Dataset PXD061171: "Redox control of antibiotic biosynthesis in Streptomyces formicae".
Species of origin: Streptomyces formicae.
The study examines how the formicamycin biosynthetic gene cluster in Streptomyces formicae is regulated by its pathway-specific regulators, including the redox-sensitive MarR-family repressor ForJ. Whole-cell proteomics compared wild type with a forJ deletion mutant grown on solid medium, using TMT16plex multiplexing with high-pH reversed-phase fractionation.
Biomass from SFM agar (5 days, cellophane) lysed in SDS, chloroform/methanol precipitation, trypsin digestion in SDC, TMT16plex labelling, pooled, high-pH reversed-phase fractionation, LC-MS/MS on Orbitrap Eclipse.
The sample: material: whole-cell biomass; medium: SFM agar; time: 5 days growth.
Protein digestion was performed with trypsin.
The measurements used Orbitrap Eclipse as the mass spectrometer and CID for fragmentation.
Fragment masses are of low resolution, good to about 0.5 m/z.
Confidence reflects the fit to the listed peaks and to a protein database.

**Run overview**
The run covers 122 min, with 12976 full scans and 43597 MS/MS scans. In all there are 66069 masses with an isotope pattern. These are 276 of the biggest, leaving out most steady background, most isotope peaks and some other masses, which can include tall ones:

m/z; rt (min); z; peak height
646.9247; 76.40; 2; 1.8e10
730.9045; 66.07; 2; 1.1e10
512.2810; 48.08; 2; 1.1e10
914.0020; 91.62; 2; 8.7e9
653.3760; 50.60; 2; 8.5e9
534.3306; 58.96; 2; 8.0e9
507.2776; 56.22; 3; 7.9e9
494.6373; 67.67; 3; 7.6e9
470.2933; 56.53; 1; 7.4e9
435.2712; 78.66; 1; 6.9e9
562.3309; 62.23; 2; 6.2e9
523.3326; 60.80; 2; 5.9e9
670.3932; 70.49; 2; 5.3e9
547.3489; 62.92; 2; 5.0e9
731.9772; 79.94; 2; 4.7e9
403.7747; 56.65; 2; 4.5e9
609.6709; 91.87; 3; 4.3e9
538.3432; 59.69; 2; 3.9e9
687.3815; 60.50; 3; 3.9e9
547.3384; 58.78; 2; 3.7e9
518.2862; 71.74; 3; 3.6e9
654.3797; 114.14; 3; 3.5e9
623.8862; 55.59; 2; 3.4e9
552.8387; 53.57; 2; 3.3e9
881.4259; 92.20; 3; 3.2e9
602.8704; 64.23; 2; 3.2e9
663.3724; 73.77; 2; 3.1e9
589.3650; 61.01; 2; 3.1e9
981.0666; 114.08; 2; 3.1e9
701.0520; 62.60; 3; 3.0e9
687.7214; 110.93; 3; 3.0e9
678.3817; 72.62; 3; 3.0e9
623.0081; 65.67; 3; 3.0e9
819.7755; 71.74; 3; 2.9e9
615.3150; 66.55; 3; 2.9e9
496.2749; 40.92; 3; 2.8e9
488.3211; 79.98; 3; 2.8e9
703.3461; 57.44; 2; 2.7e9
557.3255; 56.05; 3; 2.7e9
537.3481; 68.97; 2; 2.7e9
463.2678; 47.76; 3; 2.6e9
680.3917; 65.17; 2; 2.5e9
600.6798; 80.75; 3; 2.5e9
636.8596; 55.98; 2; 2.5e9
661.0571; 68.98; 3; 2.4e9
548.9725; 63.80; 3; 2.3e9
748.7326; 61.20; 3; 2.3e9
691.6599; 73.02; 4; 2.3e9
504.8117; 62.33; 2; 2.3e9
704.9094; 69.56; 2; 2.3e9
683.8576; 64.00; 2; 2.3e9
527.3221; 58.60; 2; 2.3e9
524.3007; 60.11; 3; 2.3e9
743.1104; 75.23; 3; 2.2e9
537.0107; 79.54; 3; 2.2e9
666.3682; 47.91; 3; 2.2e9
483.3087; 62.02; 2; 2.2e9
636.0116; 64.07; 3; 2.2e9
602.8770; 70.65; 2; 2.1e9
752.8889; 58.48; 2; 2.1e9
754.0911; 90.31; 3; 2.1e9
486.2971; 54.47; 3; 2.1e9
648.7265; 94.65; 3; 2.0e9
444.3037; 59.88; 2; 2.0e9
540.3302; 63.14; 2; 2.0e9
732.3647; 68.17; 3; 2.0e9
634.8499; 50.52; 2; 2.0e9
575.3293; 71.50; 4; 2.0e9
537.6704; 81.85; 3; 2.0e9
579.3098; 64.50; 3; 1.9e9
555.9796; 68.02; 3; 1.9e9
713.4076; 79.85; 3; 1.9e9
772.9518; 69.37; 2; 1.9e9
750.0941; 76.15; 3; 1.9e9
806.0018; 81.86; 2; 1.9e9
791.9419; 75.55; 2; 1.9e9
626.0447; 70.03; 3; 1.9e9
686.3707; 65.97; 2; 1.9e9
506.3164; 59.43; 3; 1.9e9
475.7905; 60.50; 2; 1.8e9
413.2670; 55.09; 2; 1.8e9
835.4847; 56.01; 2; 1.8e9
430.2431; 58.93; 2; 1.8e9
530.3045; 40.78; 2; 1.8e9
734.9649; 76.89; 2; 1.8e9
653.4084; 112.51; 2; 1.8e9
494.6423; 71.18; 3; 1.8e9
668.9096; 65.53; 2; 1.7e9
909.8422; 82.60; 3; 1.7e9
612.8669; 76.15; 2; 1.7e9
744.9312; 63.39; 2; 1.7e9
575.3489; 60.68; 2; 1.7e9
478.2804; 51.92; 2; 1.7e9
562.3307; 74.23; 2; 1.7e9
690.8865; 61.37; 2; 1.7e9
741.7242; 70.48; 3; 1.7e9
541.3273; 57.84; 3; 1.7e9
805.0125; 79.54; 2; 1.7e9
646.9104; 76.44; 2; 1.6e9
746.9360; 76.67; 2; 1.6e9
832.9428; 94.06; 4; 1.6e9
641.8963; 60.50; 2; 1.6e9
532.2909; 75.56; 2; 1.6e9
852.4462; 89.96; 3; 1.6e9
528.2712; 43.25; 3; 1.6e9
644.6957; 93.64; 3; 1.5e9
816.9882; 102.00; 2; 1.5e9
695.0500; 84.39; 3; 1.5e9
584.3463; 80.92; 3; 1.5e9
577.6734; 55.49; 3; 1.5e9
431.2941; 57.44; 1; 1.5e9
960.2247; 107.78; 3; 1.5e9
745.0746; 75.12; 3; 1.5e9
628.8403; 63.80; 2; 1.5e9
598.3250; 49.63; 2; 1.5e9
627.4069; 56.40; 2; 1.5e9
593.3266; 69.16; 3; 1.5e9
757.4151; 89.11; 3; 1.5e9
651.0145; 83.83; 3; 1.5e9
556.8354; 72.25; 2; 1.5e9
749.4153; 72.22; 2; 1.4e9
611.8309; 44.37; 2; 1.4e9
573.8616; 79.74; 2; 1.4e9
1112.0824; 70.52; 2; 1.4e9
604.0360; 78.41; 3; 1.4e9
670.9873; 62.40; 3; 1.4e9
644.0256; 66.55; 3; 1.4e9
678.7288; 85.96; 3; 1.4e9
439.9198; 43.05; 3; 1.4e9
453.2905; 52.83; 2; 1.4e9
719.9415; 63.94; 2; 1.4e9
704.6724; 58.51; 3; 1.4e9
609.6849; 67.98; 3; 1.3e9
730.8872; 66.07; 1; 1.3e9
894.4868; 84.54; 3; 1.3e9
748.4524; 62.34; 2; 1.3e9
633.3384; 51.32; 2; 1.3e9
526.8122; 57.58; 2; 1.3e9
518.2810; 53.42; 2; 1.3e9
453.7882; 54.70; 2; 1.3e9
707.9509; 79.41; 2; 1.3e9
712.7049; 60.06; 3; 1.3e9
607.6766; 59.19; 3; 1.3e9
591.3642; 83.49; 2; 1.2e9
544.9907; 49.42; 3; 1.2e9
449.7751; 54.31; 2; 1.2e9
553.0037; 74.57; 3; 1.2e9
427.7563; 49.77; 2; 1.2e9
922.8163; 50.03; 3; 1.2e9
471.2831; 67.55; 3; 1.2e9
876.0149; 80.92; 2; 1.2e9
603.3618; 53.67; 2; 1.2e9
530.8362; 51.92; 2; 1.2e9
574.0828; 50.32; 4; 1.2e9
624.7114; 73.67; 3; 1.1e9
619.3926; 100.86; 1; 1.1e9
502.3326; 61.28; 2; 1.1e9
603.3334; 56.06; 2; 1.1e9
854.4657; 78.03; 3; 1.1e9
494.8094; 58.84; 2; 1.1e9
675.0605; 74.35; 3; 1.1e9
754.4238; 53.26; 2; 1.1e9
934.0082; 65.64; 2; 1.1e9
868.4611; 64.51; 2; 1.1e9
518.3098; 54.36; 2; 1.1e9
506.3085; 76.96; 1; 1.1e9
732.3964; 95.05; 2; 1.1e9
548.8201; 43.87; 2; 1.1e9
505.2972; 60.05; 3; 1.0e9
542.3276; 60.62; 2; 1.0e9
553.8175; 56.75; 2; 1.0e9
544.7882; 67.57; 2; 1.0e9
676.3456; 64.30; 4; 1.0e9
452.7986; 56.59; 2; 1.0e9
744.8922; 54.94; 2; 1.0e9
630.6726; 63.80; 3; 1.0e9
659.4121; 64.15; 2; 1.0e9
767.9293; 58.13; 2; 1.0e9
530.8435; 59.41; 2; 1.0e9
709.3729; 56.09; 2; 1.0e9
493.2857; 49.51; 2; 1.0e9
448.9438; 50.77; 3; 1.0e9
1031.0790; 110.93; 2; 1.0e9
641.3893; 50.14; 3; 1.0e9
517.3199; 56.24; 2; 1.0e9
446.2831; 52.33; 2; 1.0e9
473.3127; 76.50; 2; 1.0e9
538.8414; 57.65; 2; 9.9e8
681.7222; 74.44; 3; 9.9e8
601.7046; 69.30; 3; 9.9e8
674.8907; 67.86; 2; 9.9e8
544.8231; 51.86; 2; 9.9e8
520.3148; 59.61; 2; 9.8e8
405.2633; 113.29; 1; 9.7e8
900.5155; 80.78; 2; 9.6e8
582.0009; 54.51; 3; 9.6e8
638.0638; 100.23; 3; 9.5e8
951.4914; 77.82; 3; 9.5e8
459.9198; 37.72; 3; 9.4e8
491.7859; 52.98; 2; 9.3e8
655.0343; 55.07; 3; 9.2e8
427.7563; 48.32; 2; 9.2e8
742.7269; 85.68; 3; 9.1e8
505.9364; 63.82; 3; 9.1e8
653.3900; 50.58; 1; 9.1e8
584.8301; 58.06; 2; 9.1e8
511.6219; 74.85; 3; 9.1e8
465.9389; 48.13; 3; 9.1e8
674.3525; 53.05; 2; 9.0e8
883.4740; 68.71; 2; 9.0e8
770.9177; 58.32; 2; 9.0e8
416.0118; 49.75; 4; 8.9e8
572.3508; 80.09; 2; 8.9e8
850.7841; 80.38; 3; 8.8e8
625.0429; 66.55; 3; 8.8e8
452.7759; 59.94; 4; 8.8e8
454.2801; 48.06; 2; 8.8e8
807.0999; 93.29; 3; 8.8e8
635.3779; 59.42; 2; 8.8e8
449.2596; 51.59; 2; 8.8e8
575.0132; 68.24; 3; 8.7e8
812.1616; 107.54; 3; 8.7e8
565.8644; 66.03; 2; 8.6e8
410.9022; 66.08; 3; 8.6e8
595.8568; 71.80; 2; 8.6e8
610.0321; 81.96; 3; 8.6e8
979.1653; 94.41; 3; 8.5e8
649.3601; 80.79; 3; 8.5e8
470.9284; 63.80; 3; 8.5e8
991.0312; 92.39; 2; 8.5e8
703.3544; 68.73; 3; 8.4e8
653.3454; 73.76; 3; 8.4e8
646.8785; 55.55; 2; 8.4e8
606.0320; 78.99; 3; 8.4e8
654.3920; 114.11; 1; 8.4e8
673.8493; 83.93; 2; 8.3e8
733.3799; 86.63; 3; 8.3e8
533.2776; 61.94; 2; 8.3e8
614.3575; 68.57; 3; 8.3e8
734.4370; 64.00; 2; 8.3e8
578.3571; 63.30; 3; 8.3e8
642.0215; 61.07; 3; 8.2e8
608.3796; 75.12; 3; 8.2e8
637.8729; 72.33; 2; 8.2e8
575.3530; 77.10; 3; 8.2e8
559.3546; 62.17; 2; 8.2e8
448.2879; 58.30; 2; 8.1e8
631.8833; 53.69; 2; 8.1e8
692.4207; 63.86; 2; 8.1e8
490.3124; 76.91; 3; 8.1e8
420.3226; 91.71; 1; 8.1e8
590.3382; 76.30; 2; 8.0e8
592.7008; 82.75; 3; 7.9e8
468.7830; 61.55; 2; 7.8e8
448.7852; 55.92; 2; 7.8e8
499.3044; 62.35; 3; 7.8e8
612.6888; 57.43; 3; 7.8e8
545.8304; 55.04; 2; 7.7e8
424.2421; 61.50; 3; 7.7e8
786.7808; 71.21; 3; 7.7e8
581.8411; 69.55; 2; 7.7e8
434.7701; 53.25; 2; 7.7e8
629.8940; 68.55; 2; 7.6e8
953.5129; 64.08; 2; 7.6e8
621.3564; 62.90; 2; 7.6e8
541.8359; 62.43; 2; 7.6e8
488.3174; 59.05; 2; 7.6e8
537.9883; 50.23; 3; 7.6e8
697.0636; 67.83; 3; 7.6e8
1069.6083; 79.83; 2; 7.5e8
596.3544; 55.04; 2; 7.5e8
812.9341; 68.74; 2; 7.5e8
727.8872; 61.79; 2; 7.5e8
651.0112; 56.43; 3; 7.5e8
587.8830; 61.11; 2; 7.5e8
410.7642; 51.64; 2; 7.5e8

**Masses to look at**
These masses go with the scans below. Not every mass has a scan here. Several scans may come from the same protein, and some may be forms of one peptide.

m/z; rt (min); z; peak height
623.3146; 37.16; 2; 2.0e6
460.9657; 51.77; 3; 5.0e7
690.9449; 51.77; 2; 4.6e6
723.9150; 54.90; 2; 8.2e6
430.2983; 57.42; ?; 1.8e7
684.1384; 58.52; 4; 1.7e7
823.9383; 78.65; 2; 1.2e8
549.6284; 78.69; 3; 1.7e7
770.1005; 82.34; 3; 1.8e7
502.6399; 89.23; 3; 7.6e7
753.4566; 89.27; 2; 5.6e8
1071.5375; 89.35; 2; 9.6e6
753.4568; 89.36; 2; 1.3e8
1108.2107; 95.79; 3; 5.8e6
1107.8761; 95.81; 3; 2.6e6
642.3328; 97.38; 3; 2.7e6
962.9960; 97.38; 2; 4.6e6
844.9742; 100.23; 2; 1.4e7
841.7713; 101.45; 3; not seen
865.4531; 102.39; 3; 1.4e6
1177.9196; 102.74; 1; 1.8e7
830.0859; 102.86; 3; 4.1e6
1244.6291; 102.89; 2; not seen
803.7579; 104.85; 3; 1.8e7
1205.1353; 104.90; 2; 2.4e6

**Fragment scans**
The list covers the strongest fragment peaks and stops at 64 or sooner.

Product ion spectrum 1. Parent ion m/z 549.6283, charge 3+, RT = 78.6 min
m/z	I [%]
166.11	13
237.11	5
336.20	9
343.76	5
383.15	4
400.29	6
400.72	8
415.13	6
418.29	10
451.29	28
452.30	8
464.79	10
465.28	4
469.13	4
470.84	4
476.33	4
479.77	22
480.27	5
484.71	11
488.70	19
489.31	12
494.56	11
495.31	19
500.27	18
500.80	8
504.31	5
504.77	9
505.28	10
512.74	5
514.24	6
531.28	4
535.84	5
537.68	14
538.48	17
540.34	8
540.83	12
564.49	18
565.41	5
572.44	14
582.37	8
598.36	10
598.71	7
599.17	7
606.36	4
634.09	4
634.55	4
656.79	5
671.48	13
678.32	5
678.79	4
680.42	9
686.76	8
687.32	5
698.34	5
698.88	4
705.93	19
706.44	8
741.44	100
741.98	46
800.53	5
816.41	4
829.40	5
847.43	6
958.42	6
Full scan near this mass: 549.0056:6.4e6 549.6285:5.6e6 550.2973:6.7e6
First choice: [TMTpro]-IPGVEGTDTHVAF
Chance of being right: 0.99
Close rivals: none close
Identified fragments: y1+ (166.11); y2+ (237.11); y3+ (336.20); b5++ (400.72); b1+ (418.29); b7-H2O++ (470.84); b7++ or y9-H2O++ (479.77); y9++ (488.70); y10++ (538.48); b3+ (572.44); b4+ (671.48); b11++ (705.93); b12++ (741.44); b5+ (800.53); y8-H2O+ (829.40); y8+ (847.43)

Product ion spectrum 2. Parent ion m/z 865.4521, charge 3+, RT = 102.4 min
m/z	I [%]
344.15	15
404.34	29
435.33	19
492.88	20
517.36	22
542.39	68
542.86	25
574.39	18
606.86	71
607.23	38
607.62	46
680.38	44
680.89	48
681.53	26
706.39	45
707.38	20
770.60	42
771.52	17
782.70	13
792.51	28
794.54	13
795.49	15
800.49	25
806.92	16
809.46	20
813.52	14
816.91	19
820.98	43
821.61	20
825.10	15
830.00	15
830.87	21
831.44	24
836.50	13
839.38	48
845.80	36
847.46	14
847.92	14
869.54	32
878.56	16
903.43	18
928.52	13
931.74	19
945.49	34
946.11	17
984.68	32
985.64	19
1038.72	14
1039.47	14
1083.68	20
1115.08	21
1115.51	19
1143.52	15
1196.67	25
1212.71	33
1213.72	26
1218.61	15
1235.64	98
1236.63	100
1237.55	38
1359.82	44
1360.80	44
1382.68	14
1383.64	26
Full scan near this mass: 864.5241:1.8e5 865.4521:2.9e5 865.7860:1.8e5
First choice: [TMTpro]-VIGPVVDVEFPVDAM[Oxidation]PEIYNA
Chance of being right: 0.99
Close rivals: none close
Identified fragments: b1+ (404.34); b2+ (517.36); b3+ (574.39); b10++ (680.89); y6+ (706.39); y6+ isotope (707.38); b5+ (770.60); b5+ isotope (771.52); b6+ (869.54); b15++ (945.49); b7+ (984.68); b7+ isotope (985.64); y9+ (1039.47); b8+ (1083.68); b9+ (1212.71); b9+ isotope (1213.72); y11-NH3+ (1218.61); y11+ (1235.64); b10+ (1359.82); b10+ isotope (1360.80); y12+ (1382.68)

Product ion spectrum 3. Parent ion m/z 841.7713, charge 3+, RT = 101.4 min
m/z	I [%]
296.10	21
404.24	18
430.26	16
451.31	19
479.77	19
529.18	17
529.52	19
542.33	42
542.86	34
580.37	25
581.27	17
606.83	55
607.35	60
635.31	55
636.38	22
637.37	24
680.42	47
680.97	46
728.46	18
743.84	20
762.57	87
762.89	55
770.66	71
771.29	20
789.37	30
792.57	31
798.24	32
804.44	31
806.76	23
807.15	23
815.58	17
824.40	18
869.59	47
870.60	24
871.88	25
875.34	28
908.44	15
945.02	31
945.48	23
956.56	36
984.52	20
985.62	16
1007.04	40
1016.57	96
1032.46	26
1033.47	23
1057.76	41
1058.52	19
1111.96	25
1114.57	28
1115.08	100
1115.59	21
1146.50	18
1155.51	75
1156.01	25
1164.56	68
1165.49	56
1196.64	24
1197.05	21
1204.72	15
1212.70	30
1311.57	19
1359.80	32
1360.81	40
Compared with scan 2, this peptide measures about 71.04 Da lighter. Shared peaks include scan 2's b1+, b5+, b6+, b9+, b10+, b10++ and b15++. Moved by the same mass: scan 2's y6+ to 635.31 (y5+ here), y11+ to 1164.56 (y10+ here), y12+ to 1311.57 (y11+ here).
First choice: [TMTpro]-VIGPVVDVEFPVDAM[Oxidation]PEIYN
Chance of being right: 0.90
Close rivals: none close
Identified fragments: y2+ (296.10); b1+ (404.24); y5+ (635.31); y5+ isotope (636.38); b10++ (680.42); b5+ (770.66); b6+ (869.59); b6+ isotope (870.60); b14++ (871.88); b15++ (945.02); b7+ or b16-H2O++ (984.52); b18++ (1115.08); y10-H2O+ (1146.50); y10+ (1164.56); y10+ isotope (1165.49); b9+ (1212.70); y11+ (1311.57); b10+ (1359.80)

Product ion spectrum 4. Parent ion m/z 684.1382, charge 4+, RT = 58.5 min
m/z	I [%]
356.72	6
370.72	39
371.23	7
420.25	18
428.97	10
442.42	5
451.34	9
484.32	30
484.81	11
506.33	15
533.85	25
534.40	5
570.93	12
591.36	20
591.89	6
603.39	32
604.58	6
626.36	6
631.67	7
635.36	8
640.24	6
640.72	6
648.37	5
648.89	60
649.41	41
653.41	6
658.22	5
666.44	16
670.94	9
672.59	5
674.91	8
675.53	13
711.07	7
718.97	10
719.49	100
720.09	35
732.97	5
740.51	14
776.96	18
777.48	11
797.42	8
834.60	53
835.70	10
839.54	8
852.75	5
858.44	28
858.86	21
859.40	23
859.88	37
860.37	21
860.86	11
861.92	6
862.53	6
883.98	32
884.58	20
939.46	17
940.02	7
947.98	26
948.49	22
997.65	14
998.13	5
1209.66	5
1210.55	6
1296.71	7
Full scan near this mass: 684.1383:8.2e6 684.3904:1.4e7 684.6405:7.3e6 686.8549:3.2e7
First choice: [TMTpro]-NALHVQVDDPAEEGAK[TMTpro]K[TMTpro]
Chance of being right: 0.99
Close rivals: none close
Identified fragments: b4++ (370.72); b5++ (420.25); y2++ (442.42); y1+ (451.34); b6++ (484.32); y4++ (506.33); b7++ (533.85); y5++ (570.93); b8++ (591.36); b3+ (603.39); b3+ isotope (604.58); b9++ (648.89); y7++ (670.94); y8++ (719.49); b11++ (732.97); b4+ (740.51); y9++ (776.96); b12++ (797.42); y10++ (834.60); b5+ (839.54); y11++ (883.98); y12++ (947.98); y13++ (997.65); b9+ (1296.71)

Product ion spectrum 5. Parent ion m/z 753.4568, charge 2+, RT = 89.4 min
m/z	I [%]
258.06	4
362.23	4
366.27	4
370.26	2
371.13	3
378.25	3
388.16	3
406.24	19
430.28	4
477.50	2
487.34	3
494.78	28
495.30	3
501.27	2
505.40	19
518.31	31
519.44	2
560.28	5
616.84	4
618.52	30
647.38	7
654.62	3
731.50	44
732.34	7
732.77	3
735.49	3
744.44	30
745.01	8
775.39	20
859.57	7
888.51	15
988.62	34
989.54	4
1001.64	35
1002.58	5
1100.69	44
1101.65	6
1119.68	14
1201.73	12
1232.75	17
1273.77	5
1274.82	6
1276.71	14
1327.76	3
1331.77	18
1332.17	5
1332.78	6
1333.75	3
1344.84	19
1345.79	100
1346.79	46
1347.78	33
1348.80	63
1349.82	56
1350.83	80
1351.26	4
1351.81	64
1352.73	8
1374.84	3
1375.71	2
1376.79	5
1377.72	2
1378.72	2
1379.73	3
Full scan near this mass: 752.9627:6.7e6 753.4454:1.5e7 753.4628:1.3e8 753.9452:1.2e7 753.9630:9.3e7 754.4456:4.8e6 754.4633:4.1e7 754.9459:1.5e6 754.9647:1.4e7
First choice: [TMTpro]-TVLIQEMIVR
Chance of being right: 0.99
Close rivals: none close
Identified fragments: y3-NH3+ (370.26); a1+ (378.25); y6++ (388.16); b1+ (406.24); a2+ (477.50); b2-H2O+ (487.34); b2+ (505.40); y4+ (518.31); y4+ isotope (519.44); b3+ (618.52); y5+ (647.38); b4+ (731.50); b4+ isotope (732.34); p-H2O++ (744.44); y6+ (775.39); b5+ (859.57); y7+ (888.51); b6+ (988.62); b6+ isotope (989.54); y8+ (1001.64); y8+ isotope (1002.58); y9+ (1100.69); b7+ (1119.68); b8+ (1232.75); b9+ (1331.77)

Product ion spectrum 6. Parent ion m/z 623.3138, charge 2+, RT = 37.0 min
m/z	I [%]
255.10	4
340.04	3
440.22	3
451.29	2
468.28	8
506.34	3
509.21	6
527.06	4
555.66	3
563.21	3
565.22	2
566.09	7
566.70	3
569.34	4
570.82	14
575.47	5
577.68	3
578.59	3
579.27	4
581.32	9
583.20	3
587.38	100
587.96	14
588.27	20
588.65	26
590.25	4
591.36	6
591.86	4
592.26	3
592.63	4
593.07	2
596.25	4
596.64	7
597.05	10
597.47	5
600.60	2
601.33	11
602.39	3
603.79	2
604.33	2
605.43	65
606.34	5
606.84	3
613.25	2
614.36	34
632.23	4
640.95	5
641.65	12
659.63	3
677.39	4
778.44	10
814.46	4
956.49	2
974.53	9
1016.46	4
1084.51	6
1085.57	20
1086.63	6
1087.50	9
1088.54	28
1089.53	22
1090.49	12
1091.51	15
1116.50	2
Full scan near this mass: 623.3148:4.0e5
First choice: [TMTpro]-YTGTSC[Carbamidomethyl]PR
Chance of being right: 0.90
Close rivals: none close
Identified fragments: y2-NH3+ (255.10); a1+ (440.22); b1+ (468.28); b2+ (569.34); p-H2O++ (614.36); y6+ (677.39); y7+ (778.44); b5+ (814.46); b6-H2O+ (956.49); b6+ (974.53)

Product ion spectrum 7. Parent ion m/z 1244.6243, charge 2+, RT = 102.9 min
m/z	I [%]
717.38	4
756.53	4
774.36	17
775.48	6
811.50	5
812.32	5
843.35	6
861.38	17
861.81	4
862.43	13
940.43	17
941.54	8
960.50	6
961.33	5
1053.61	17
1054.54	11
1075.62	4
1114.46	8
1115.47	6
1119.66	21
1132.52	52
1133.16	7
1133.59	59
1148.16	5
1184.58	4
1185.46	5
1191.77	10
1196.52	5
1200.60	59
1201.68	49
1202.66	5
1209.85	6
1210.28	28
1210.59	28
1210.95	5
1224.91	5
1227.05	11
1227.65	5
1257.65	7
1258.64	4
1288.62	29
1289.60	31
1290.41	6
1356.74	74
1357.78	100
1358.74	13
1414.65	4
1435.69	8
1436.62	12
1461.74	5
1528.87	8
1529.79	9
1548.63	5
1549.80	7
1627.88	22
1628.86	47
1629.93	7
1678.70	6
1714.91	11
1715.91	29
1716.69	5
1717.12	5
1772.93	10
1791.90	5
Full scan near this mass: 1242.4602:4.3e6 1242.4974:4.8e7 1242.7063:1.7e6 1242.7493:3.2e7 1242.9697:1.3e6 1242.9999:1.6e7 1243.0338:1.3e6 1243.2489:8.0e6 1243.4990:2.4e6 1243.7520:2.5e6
First choice: [TMTpro]-ETYLELFGVGDVSGPDGTLGSA
Chance of being right: 0.99
Close rivals: none close
Identified fragments: y8+ (717.38); y9+ (774.36); y9+ isotope (775.48); b4+ (811.50); y10-H2O+ (843.35); y10+ (861.38); b5+ (940.43); b5+ isotope (941.54); y11+ (960.50); y11+ isotope (961.33); b6+ (1053.61); b6+ isotope (1054.54); y12+ (1075.62); y13-H2O+ (1114.46); y13-H2O+ isotope (1115.47); y13+ (1132.52); b7+ (1200.60); b7+ isotope (1201.68); b8+ (1257.65); b8+ isotope (1258.64); y15+ (1288.62); b9+ (1356.74); y16+ (1435.69); b11+ (1528.87); b11+ isotope (1529.79); y17+ (1548.63); b12+ (1627.88); b13+ (1714.91); y19-H2O+ (1772.93)

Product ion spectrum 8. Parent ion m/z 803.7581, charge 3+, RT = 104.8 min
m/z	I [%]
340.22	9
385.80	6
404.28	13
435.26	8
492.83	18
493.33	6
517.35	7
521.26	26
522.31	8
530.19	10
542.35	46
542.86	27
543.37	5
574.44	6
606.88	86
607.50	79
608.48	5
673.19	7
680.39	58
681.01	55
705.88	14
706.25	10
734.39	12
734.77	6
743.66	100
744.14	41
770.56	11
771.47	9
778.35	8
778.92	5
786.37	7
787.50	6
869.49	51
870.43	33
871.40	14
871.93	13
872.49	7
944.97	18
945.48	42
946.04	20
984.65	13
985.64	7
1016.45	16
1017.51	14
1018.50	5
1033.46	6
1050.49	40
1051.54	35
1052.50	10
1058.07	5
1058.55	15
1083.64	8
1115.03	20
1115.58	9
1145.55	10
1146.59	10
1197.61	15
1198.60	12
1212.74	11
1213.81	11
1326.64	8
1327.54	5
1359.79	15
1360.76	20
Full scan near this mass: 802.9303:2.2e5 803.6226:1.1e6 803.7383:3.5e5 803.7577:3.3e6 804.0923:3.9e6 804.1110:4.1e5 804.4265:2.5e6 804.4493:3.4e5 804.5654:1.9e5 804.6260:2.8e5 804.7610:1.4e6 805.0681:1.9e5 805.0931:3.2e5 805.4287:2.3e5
Against scan 3, the neutral mass is about 114.04 Da lighter. The peaks in common include scan 3's b5+, b6+, b9+, b10+, b10++, b14++, b15++ and b18++. Shifted by that mass: that scan's y5+ to 521.26 (y4+ here), y10+ to 1050.49 (y9+ here), y11+ to 1197.61 (y10+ here).
First choice: [TMTpro]-VIGPVVDVEFPVDAM[Oxidation]PEIY
Chance of being right: 0.90
Close rivals: none close
Identified fragments: b5++ (385.80); b1+ (404.28); b6++ (435.26); b7++ (492.83); b2+ (517.35); y4+ (521.26); y4+ isotope (522.31); b8++ (542.35); b3+ (574.44); b9++ (606.88); b10++ (680.39); b5+ (770.56); b12++ (778.35); b6+ (869.49); b6+ isotope (870.43); b14++ (871.93); b15++ (945.48); b7+ (984.65); b7+ isotope (985.64); y9+ (1050.49); b17++ (1058.55); b8+ (1083.64); b18++ (1115.03); y10+ (1197.61); y10+ isotope (1198.60); b9+ (1212.74); y11+ (1326.64); y11+ isotope (1327.54); b10+ (1359.79)

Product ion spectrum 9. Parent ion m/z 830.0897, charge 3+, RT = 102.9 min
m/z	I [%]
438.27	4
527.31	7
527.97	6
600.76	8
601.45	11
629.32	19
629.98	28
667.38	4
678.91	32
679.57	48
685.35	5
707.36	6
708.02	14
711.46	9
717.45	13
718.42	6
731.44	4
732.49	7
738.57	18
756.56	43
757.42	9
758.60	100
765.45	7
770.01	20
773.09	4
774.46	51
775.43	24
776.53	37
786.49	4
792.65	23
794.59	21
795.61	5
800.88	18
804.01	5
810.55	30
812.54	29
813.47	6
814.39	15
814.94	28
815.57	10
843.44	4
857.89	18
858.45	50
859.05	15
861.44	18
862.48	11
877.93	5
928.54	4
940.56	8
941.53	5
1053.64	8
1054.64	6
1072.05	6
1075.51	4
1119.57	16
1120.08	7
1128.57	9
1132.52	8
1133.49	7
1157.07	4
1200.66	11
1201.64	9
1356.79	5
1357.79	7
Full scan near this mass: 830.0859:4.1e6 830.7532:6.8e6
The same neutral mass as scan 7, at another charge and at about the same time. The peaks in common include that scan's b6+, b7+, b9+, y8+, y9+, y10+, y12+ and y13+.
First choice: [TMTpro]-ETYLELFGVGDVSGPDGTLGSA
Chance of being right: 0.90
Close rivals: none close
Identified fragments: b9++ (678.91); y8+ (717.45); y8+ isotope (718.42); y9+ (774.46); y9+ isotope (775.43); b12++ (814.39); y10-H2O+ (843.44); b13++ (857.89); y10+ (861.44); y10+ isotope (862.48); b5+ (940.56); b5+ isotope (941.53); b6+ (1053.64); b6+ isotope (1054.64); y12+ (1075.51); b19++ (1128.57); y13+ (1132.52); y13+ isotope (1133.49); b7+ (1200.66); b7+ isotope (1201.64); b9+ (1356.79)

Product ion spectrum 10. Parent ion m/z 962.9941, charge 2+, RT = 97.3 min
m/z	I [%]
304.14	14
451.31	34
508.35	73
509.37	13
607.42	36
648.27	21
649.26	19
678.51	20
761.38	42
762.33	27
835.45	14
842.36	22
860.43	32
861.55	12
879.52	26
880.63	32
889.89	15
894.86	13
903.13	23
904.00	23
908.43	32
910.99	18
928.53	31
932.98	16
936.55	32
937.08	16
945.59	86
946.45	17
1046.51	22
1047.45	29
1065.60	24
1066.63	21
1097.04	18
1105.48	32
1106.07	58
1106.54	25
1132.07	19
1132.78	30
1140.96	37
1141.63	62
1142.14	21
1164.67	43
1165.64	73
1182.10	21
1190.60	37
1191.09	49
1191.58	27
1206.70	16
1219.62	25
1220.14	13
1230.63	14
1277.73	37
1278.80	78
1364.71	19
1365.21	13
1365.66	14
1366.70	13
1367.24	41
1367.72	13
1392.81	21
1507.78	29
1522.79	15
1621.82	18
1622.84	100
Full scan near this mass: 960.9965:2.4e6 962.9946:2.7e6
First choice: [TMTpro]-VFNTLGEVLNDDPST
Chance of being right: 0.80
Close rivals: another sequence or form [0.20]
Identified fragments: y3+ (304.14); y6+ (648.27); y7+ (761.38); y7+ isotope (762.33); y8-H2O+ (842.36); y8+ (860.43); b5+ (879.52); b6+ (936.55); y10+ (1046.51); b7+ (1065.60); b8+ (1164.67); b9+ (1277.73); b12+ (1621.82)

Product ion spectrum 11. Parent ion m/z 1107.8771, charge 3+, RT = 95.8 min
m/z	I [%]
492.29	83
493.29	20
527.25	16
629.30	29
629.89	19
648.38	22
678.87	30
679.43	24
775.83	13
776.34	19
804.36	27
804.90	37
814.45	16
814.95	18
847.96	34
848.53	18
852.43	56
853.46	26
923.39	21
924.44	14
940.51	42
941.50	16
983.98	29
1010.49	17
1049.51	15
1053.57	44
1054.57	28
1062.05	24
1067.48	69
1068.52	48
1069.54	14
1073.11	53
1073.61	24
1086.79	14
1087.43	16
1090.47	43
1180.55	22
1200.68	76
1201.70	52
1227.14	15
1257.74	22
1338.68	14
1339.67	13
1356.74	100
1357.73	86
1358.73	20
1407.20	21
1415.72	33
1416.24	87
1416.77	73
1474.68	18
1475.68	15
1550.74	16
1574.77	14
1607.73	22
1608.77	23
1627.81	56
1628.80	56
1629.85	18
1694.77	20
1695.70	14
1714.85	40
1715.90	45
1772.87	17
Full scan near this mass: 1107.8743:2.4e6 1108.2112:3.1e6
Compared with scan 9, this peptide measures about 833.36 Da heavier. Recurring here: scan 9's b5+, b6+, b7+, b9+, b9++ and b12++. Shifted by that mass: that scan's y8+ to 1550.74 (y16+ here), y9+ to 1607.73 (y17+ here), y10+ to 1694.77 (y18+ here).
First choice: [TMTpro]-ETYLELFGVGDVSGPDGTLGSAGM[Oxidation]GVSTER
Chance of being right: 0.99
Close rivals: none close
Identified fragments: y4+ (492.29); y4+ isotope (493.29); b8++ (629.30); y6+ (648.38); b9++ (678.87); y16++ (776.34); y17++ (804.36); b12++ (814.45); y18++ (847.96); y8+ (852.43); y8+ isotope (853.46); y9+ (923.39); y9+ isotope (924.44); b5+ (940.51); b5+ isotope (941.50); y10+ (1010.49); y11-H2O+ (1049.51); b6+ (1053.57); b6+ isotope (1054.57); y11+ (1067.48); y11+ isotope (1068.52); y12+ (1180.55); b7+ (1200.68); b7+ isotope (1201.70); b8+ (1257.74); y14+ (1338.68); y14+ isotope (1339.67); b9+ (1356.74); b9+ isotope (1357.73); b26++ (1415.72); y16+ (1550.74); y17+ (1607.73); y17+ isotope (1608.77); b12+ (1627.81); b12+ isotope (1628.80); y18+ (1694.77); y18+ isotope (1695.70); b13+ (1714.85); b13+ isotope (1715.90)

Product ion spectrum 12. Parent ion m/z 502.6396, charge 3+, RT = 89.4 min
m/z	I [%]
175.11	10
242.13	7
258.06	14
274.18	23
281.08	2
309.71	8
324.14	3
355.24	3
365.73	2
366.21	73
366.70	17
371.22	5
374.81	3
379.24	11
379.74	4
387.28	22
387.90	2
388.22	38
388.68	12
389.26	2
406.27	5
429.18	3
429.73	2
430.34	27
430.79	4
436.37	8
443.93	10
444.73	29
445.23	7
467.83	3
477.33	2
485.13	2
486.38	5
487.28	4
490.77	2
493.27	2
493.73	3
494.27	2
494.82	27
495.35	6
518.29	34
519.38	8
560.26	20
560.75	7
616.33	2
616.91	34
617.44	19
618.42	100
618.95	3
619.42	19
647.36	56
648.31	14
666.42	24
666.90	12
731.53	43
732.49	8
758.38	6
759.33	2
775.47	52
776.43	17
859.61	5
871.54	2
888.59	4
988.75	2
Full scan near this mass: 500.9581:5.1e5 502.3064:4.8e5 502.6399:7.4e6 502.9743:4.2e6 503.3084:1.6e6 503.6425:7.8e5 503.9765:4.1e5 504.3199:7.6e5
Same neutral mass as scan 5, at another charge and at about the same time. The peaks in common include that scan's b4+, b5+, b6+, y4+, y5+, y6+, y6++ and y7+.
First choice: [TMTpro]-TVLIQEMIVR
Chance of being right: 0.99
Close rivals: none close
Identified fragments: y1+ (175.11); y2+ (274.18); y5++ (324.14); b4++ (366.21); y6-H2O++ (379.24); y3+ (387.28); y6++ (388.22); b1+ (406.27); b5++ (430.34); y7++ (444.73); a2+ (477.33); b6++ (494.82); y4+ (518.29); y4+ isotope (519.38); b7++ (560.26); b8++ (616.91); b3+ (618.42); y5+ (647.36); y5+ isotope (648.31); b9++ (666.42); b4+ (731.53); b4+ isotope (732.49); y6-NH3+ (758.38); y6-NH3+ isotope (759.33); y6+ (775.47); y6+ isotope (776.43); b5+ (859.61); y7+ (888.59); b6+ (988.75)

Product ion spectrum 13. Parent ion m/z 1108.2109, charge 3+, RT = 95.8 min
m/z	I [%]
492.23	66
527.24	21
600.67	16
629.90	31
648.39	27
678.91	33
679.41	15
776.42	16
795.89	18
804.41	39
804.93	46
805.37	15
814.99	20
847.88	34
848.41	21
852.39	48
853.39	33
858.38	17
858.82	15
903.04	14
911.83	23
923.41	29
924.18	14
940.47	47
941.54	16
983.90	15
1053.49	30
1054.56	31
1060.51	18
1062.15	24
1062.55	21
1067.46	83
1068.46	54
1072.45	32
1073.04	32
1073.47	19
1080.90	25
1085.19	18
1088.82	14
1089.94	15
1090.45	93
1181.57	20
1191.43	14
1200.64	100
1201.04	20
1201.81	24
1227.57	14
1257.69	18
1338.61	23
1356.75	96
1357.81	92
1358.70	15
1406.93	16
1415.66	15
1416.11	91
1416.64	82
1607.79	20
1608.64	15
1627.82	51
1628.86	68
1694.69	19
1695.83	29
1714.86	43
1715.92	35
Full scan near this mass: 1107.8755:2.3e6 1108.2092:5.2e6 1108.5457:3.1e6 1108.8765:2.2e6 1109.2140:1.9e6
First choice: [TMTpro]-ETYLELFGVGDVSGPDGTLGSAGM[Oxidation]GVSTER selected as M+1
Chance of being right: 0.90
Close rivals: none close
Identified fragments: y4+ (492.23); b6++ (527.24); y6+ (648.39); y17++ (804.41); y18++ (847.88); y8+ (852.39); y8+ isotope (853.39); y9+ (923.41); b5+ (940.47); b5+ isotope (941.54); b6+ (1053.49); b18-H2O++ (1062.55); y11+ (1067.46); y11+ isotope (1068.46); y25++ or b21-H2O++ (1191.43); b7+ (1200.64); b8+ (1257.69); y14+ (1338.61); b9+ (1356.75); b9+ isotope (1357.81); b26++ (1416.11); y17+ (1607.79); y17+ isotope (1608.64); b12+ (1627.82); y18+ (1694.69); b13+ (1714.86); b13+ isotope (1715.92)

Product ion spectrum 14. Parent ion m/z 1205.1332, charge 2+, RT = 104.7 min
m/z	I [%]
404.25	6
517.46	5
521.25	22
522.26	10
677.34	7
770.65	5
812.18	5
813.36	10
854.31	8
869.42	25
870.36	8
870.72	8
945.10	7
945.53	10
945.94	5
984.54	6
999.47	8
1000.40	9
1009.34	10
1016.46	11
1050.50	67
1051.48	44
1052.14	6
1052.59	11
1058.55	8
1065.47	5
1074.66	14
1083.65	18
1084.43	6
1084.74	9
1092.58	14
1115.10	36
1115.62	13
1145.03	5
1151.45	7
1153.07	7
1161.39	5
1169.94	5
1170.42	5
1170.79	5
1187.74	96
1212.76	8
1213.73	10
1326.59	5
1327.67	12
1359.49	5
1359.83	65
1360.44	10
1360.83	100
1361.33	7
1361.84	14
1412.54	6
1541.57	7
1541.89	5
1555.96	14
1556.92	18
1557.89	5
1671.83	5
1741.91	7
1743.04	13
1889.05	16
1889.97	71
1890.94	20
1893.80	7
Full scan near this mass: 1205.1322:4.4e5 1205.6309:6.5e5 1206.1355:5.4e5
The same neutral mass as scan 8, in a different charge state and at about the same time. Recurring here: that scan's b6+, b7+, b8+, b9+, b10+, y4+, y9+ and y11+.
First choice: [TMTpro]-VIGPVVDVEFPVDAM[Oxidation]PEIY
Chance of being right: 0.99
Close rivals: none close
Identified fragments: b1+ (404.25); b2+ (517.46); y4+ (521.25); b5+ (770.65); y7+ (854.31); b6+ (869.42); b6+ isotope (870.36); b7+ (984.54); y9+ (1050.50); y9+ isotope (1051.48); b8+ (1083.65); b9+ (1212.76); y11+ (1326.59); b10+ (1359.83); b12+ (1555.96); b14+ (1741.91); b15+ (1889.05)

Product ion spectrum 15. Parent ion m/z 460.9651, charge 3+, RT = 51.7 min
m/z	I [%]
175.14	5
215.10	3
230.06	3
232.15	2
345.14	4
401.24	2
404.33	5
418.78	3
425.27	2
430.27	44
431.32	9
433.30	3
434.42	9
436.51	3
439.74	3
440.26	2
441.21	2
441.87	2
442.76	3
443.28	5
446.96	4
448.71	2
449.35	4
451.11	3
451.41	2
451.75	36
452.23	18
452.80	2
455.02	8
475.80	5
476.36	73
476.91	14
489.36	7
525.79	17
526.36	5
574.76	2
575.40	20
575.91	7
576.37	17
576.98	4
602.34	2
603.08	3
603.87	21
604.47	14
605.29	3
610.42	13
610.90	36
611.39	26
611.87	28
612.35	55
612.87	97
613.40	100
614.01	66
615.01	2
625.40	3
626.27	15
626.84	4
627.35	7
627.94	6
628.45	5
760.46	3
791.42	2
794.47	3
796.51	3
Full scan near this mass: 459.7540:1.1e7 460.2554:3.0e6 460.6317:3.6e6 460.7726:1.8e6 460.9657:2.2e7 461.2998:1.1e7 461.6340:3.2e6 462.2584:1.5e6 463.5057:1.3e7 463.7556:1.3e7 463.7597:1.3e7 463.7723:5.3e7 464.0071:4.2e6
First choice: [TMTpro]-VK[TMTpro]DVVGR
Chance of being right: 0.98
Close rivals: none close
Identified fragments: y1+ (175.14); y2+ (232.15); b1+ (404.33); y4+ (430.27); y4+ isotope (431.32); b3++ (476.36); y6++ (489.36); b4++ (525.79); b5++ (575.40); b6++ (603.87)

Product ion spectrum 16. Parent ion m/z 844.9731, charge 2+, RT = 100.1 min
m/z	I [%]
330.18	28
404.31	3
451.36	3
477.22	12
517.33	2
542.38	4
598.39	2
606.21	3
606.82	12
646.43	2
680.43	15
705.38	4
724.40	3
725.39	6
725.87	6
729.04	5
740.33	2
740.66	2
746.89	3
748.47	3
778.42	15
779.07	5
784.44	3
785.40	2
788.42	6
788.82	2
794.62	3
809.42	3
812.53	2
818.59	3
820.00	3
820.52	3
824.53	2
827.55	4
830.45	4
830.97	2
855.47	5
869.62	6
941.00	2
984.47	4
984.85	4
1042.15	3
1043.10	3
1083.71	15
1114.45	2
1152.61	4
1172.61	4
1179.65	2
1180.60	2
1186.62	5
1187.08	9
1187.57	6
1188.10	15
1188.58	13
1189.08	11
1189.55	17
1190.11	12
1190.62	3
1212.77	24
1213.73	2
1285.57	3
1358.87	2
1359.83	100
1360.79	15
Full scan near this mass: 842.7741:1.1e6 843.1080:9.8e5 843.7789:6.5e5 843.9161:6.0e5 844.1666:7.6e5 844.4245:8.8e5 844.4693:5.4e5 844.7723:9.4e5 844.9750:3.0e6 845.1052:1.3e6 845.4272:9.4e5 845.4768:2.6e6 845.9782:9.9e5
Relative to scan 14, this peptide measures about 720.32 Da lighter. The peaks in common include scan 14's b1+, b2+, b6+, b8+, b9+ and b10+. Moved by the same mass: that scan's y9+ to 330.18 (y3+ here), y11+ to 606.21 (y5+ here).
First choice: [TMTpro]-VIGPVVDVEFPVD
Chance of being right: 0.99
Close rivals: none close
Identified fragments: y3+ (330.18); b1+ (404.31); y4+ (477.22); b2+ (517.33); y5+ (606.21); y6+ (705.38); y7+ (820.52); b6+ (869.62); b8+ (1083.71); y11+ (1172.61); b9+ (1212.77); b9+ isotope (1213.73); b10+ (1359.83); b10+ isotope (1360.79)

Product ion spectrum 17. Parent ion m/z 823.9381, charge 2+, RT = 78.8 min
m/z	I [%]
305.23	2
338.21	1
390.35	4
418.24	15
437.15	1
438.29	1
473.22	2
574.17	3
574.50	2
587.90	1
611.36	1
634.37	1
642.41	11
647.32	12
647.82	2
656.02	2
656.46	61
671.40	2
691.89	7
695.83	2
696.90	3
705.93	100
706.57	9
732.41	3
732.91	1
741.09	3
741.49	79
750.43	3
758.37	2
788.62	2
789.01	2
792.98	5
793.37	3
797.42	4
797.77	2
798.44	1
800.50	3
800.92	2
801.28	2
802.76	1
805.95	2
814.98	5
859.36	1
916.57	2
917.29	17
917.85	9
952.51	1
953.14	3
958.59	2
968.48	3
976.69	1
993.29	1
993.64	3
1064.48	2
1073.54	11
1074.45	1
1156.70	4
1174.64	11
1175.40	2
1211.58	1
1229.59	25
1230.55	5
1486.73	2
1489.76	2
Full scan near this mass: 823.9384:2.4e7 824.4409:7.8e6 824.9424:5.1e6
Same neutral mass as scan 1, at another charge and at about the same time. The peaks in common include that scan's b1+, b5+, b11++ and b12++.
First choice: [TMTpro]-IPGVEGTDTHVAF
Chance of being right: 0.99
Close rivals: none close
Identified fragments: a1+ (390.35); b1+ (418.24); y4+ (473.22); y5+ (574.17); b10-H2O++ (647.32); b10++ (656.46); b11++ (705.93); b12++ (741.49); b5+ (800.50); p-H2O++ (814.98); b7+ (958.59); b8+ (1073.54); b8+ isotope (1074.45); b9-H2O+ (1156.70); b9+ (1174.64); y12+ (1229.59); y12+ isotope (1230.55)

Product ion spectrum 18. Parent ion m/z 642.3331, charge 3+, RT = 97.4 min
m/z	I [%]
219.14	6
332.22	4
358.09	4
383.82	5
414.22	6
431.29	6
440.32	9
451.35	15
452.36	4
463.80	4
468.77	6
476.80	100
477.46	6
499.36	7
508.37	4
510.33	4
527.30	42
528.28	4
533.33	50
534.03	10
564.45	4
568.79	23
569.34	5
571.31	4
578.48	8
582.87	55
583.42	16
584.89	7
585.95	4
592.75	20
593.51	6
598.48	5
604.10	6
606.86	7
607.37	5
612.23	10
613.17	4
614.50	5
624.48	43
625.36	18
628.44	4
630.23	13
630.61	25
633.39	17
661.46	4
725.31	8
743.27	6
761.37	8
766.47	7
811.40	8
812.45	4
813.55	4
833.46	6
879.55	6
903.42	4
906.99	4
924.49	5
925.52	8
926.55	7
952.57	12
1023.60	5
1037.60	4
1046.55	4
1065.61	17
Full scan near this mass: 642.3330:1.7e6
First choice: [TMTpro]-VFNTLGEVLNDDPST
Chance of being right: 0.85
Close rivals: another sequence or form [0.15]
Identified fragments: b5++ (440.32); b7++ (533.33); y5+ (534.03); b8++ (582.87); y6-H2O+ (630.23); b9-H2O++ (630.61); y7+ (761.37); b4+ (766.47); b12++ (811.40); b5+ (879.55); y10+ (1046.55); b7+ (1065.61)

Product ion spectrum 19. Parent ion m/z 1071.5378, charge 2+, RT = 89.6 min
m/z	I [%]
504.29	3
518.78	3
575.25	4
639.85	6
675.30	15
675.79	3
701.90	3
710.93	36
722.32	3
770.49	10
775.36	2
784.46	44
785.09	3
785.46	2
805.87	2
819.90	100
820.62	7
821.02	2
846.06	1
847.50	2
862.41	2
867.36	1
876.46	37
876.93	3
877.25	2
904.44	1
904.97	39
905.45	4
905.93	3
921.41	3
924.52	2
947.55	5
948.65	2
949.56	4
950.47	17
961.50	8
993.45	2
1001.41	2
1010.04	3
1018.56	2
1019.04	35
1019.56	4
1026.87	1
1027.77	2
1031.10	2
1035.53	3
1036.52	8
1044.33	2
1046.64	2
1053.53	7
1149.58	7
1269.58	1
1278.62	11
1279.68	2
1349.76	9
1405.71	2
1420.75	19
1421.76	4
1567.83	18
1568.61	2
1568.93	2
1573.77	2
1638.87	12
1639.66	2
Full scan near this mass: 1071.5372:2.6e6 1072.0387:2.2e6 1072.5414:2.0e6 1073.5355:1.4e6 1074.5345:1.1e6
First choice: [TMTpro]-TYSQHDLEAAFAIGLDS
Chance of being right: 0.99
Close rivals: none close
Identified fragments: y5+ (504.29); y6+ (575.25); b8++ (639.85); b9++ (675.30); b10++ (710.93); y7+ (722.32); y8-H2O+ (775.36); b4+ (784.46); b12++ (819.90); b13++ (876.46); b5-NH3+ (904.44); b14++ (904.97); b5+ (921.41); b15++ (961.50); y10+ (993.45); b6-H2O+ (1018.56); b16++ (1019.04); b6-NH3+ (1019.56); b6+ (1036.52); b7+ (1149.58); b8+ (1278.62); b8+ isotope (1279.68); b9+ (1349.76); b10+ (1420.75); b10+ isotope (1421.76); b11+ (1567.83); b12+ (1638.87)

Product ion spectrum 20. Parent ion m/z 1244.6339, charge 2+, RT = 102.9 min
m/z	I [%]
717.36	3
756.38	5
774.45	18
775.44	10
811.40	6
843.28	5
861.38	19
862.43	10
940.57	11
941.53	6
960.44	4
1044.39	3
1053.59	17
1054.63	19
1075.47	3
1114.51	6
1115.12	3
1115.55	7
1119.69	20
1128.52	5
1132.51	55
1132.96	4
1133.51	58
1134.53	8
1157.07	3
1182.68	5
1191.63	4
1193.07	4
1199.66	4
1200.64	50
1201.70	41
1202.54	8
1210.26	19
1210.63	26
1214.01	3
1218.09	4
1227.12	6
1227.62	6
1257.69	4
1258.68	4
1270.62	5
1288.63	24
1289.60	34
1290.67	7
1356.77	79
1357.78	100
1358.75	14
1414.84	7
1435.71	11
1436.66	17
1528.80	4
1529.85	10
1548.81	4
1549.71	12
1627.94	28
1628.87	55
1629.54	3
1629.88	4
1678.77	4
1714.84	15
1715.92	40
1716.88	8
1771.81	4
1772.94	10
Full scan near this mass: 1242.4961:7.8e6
Same neutral mass as scan 9, at another charge and at about the same time. Shared peaks include scan 9's b6+, b7+, b9+, y8+, y9+, y10+, y12+ and y13+.
First choice: [TMTpro]-ETYLELFGVGDVSGPDGTLGSA
Chance of being right: 0.90
Close rivals: none close
Identified fragments: y8+ (717.36); y9-H2O+ (756.38); y9+ (774.45); y9+ isotope (775.44); b4+ (811.40); y10+ (861.38); y10+ isotope (862.43); b5+ (940.57); b5+ isotope (941.53); y11+ (960.44); b6+ (1053.59); y12+ (1075.47); y13-H2O+ (1114.51); y13+ (1132.51); b7-H2O+ (1182.68); b7+ (1200.64); b7+ isotope (1201.70); b8+ (1257.69); b8+ isotope (1258.68); y15-H2O+ (1270.62); y15+ (1288.63); b9+ (1356.77); y16+ (1435.71); b11+ (1528.80); y17+ (1548.81); b12+ (1627.94); b13+ (1714.84); b14+ (1771.81); y19-H2O+ (1772.94)

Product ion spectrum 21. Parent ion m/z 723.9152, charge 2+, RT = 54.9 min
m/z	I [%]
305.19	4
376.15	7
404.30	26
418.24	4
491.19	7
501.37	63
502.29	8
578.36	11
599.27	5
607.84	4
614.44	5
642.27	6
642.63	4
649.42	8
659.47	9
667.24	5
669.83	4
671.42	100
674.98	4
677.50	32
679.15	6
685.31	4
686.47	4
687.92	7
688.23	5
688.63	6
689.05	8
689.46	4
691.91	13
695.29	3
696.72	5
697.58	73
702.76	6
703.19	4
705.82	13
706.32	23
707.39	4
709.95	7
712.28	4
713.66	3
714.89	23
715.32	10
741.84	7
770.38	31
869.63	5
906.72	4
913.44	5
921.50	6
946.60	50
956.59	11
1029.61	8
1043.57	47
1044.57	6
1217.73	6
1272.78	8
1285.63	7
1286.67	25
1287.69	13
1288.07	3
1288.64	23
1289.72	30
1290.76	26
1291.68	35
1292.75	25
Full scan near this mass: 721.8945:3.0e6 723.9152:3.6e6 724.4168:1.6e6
First choice: [TMTpro]-VSSVPGDGVVAR
Chance of being right: 0.99
Close rivals: none close
Identified fragments: b1+ (404.30); y5+ (501.37); y5+ isotope (502.29); b3+ (578.36); y6-NH3+ (599.27); a4+ (649.42); b4-H2O+ (659.47); b4+ (677.50); p-H2O++ (714.89); y8+ (770.38); y9+ (869.63); b7+ (946.60); y10+ (956.59); y11+ (1043.57); y11+ isotope (1044.57); b11+ (1272.78)

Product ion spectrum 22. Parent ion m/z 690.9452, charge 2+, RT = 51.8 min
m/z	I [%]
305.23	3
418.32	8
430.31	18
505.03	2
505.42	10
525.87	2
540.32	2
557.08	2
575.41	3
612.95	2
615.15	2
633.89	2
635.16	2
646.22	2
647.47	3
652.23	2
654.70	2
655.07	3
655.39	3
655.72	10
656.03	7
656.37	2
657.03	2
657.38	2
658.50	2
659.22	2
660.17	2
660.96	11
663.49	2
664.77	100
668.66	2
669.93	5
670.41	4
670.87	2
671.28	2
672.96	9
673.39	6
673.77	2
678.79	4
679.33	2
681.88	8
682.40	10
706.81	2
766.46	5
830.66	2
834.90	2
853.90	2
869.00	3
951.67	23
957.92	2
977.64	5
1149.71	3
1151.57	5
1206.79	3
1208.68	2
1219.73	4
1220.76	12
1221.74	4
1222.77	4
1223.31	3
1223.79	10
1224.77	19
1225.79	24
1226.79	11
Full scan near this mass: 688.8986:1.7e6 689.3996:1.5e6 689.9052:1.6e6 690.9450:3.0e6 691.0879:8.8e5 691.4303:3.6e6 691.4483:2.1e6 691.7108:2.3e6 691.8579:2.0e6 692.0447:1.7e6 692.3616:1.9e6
First choice: [TMTpro]-VK[TMTpro]DVVGR
Chance of being right: 0.90
Close rivals: none close
Identified fragments: y4+ (430.31); b3+ (951.67); y6+ (977.64); b5+ (1149.71); b6+ (1206.79)

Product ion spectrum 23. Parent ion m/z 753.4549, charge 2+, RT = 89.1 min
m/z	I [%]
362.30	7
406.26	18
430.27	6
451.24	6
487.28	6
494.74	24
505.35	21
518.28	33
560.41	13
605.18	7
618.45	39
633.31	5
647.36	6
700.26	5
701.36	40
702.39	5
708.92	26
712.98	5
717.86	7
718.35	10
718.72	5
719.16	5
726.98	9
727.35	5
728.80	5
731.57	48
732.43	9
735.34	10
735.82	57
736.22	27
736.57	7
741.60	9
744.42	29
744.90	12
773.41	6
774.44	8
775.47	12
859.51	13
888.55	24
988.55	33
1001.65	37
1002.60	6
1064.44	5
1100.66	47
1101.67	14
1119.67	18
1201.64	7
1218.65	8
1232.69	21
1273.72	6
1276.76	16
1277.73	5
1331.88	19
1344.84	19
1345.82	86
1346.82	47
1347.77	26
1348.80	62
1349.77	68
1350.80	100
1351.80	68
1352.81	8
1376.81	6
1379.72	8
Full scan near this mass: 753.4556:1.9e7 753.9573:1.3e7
The same neutral mass as scan 12, in a different charge state and at about the same time. Recurring here: that scan's b3+, b4+, b5+, b6+, y4+, y5+, y6+ and y7+.
First choice: [TMTpro]-TVLIQEMIVR
Chance of being right: 0.99
Close rivals: none close
Identified fragments: b1+ (406.26); b2-H2O+ (487.28); b2+ (505.35); y4+ (518.28); b3+ (618.45); y5+ (647.36); b4+ (731.57); b4+ isotope (732.43); p-H2O++ (744.42); y6+ (775.47); b5+ (859.51); y7+ (888.55); b6+ (988.55); y8+ (1001.65); y8+ isotope (1002.60); y9+ (1100.66); b7+ (1119.67); b8+ (1232.69); b9+ (1331.88)

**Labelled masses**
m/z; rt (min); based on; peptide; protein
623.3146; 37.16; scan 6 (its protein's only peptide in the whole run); [TMTpro]-YTGTSC[Carbamidomethyl]PR; Putative carbohydrate kinase (A0A291Q866) (rests on one peptide)
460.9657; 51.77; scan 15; [TMTpro]-VK[TMTpro]DVVGR; DUF2252 domain-containing protein (A0A291Q5P5)
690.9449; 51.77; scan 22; [TMTpro]-VK[TMTpro]DVVGR; DUF2252 domain-containing protein (A0A291Q5P5)
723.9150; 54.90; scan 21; [TMTpro]-VSSVPGDGVVAR; Uncharacterized protein (A0A291QE77)
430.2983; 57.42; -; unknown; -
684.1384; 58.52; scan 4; [TMTpro]-NALHVQVDDPAEEGAK[TMTpro]K[TMTpro]; atpD
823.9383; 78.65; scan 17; [TMTpro]-IPGVEGTDTHVAF; Transcriptional regulator, AsnC family (A0A291Q6M7)
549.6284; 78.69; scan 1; [TMTpro]-IPGVEGTDTHVAF; Transcriptional regulator, AsnC family (A0A291Q6M7)
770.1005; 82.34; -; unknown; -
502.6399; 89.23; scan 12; [TMTpro]-TVLIQEMIVR; atpD
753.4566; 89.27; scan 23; [TMTpro]-TVLIQEMIVR; atpD
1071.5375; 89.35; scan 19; [TMTpro]-TYSQHDLEAAFAIGLDS; Transcriptional regulator, AsnC family (A0A291Q6M7)
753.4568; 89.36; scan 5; [TMTpro]-TVLIQEMIVR; atpD
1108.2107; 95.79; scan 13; [TMTpro]-ETYLELFGVGDVSGPDGTLGSAGM[Oxidation]GVSTER selected as M+1; Uncharacterized protein (A0A291QE77)
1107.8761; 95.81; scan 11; [TMTpro]-ETYLELFGVGDVSGPDGTLGSAGM[Oxidation]GVSTER; Uncharacterized protein (A0A291QE77)
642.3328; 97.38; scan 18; [TMTpro]-VFNTLGEVLNDDPST; atpD
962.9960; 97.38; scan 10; [TMTpro]-VFNTLGEVLNDDPST (uncertain); atpD, if the peptide is right
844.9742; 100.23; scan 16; [TMTpro]-VIGPVVDVEFPVD; atpD
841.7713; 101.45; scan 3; [TMTpro]-VIGPVVDVEFPVDAM[Oxidation]PEIYN; atpD
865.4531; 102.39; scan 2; [TMTpro]-VIGPVVDVEFPVDAM[Oxidation]PEIYNA; atpD
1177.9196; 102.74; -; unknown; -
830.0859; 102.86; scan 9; [TMTpro]-ETYLELFGVGDVSGPDGTLGSA; Uncharacterized protein (A0A291QE77)
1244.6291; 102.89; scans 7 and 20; [TMTpro]-ETYLELFGVGDVSGPDGTLGSA; Uncharacterized protein (A0A291QE77)
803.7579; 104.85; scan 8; [TMTpro]-VIGPVVDVEFPVDAM[Oxidation]PEIY; atpD
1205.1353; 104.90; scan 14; [TMTpro]-VIGPVVDVEFPVDAM[Oxidation]PEIY; atpD

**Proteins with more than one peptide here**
- Scans 1, 17 and 19: 2 peptides of Transcriptional regulator, AsnC family (KY5_2125, A0A291Q6M7). These scans cover residues 63-75 and 77-93 of its 93 residues.
- Scans 2, 3, 4, 5, 8, 12, 14, 16, 18 and 23: 7 peptides of ATP synthase subunit beta (atpD, A0A291QFM2). These scans cover residues 17-52, 103-117 and 173-182 of its 480 residues. Scan 10 may belong here too.
- Scans 7, 9, 11, 13, 20 and 21: 3 peptides of Uncharacterized protein (KY5_5092c, A0A291QE77). These scans cover residues 108-137 and 258-269 of its 326 residues.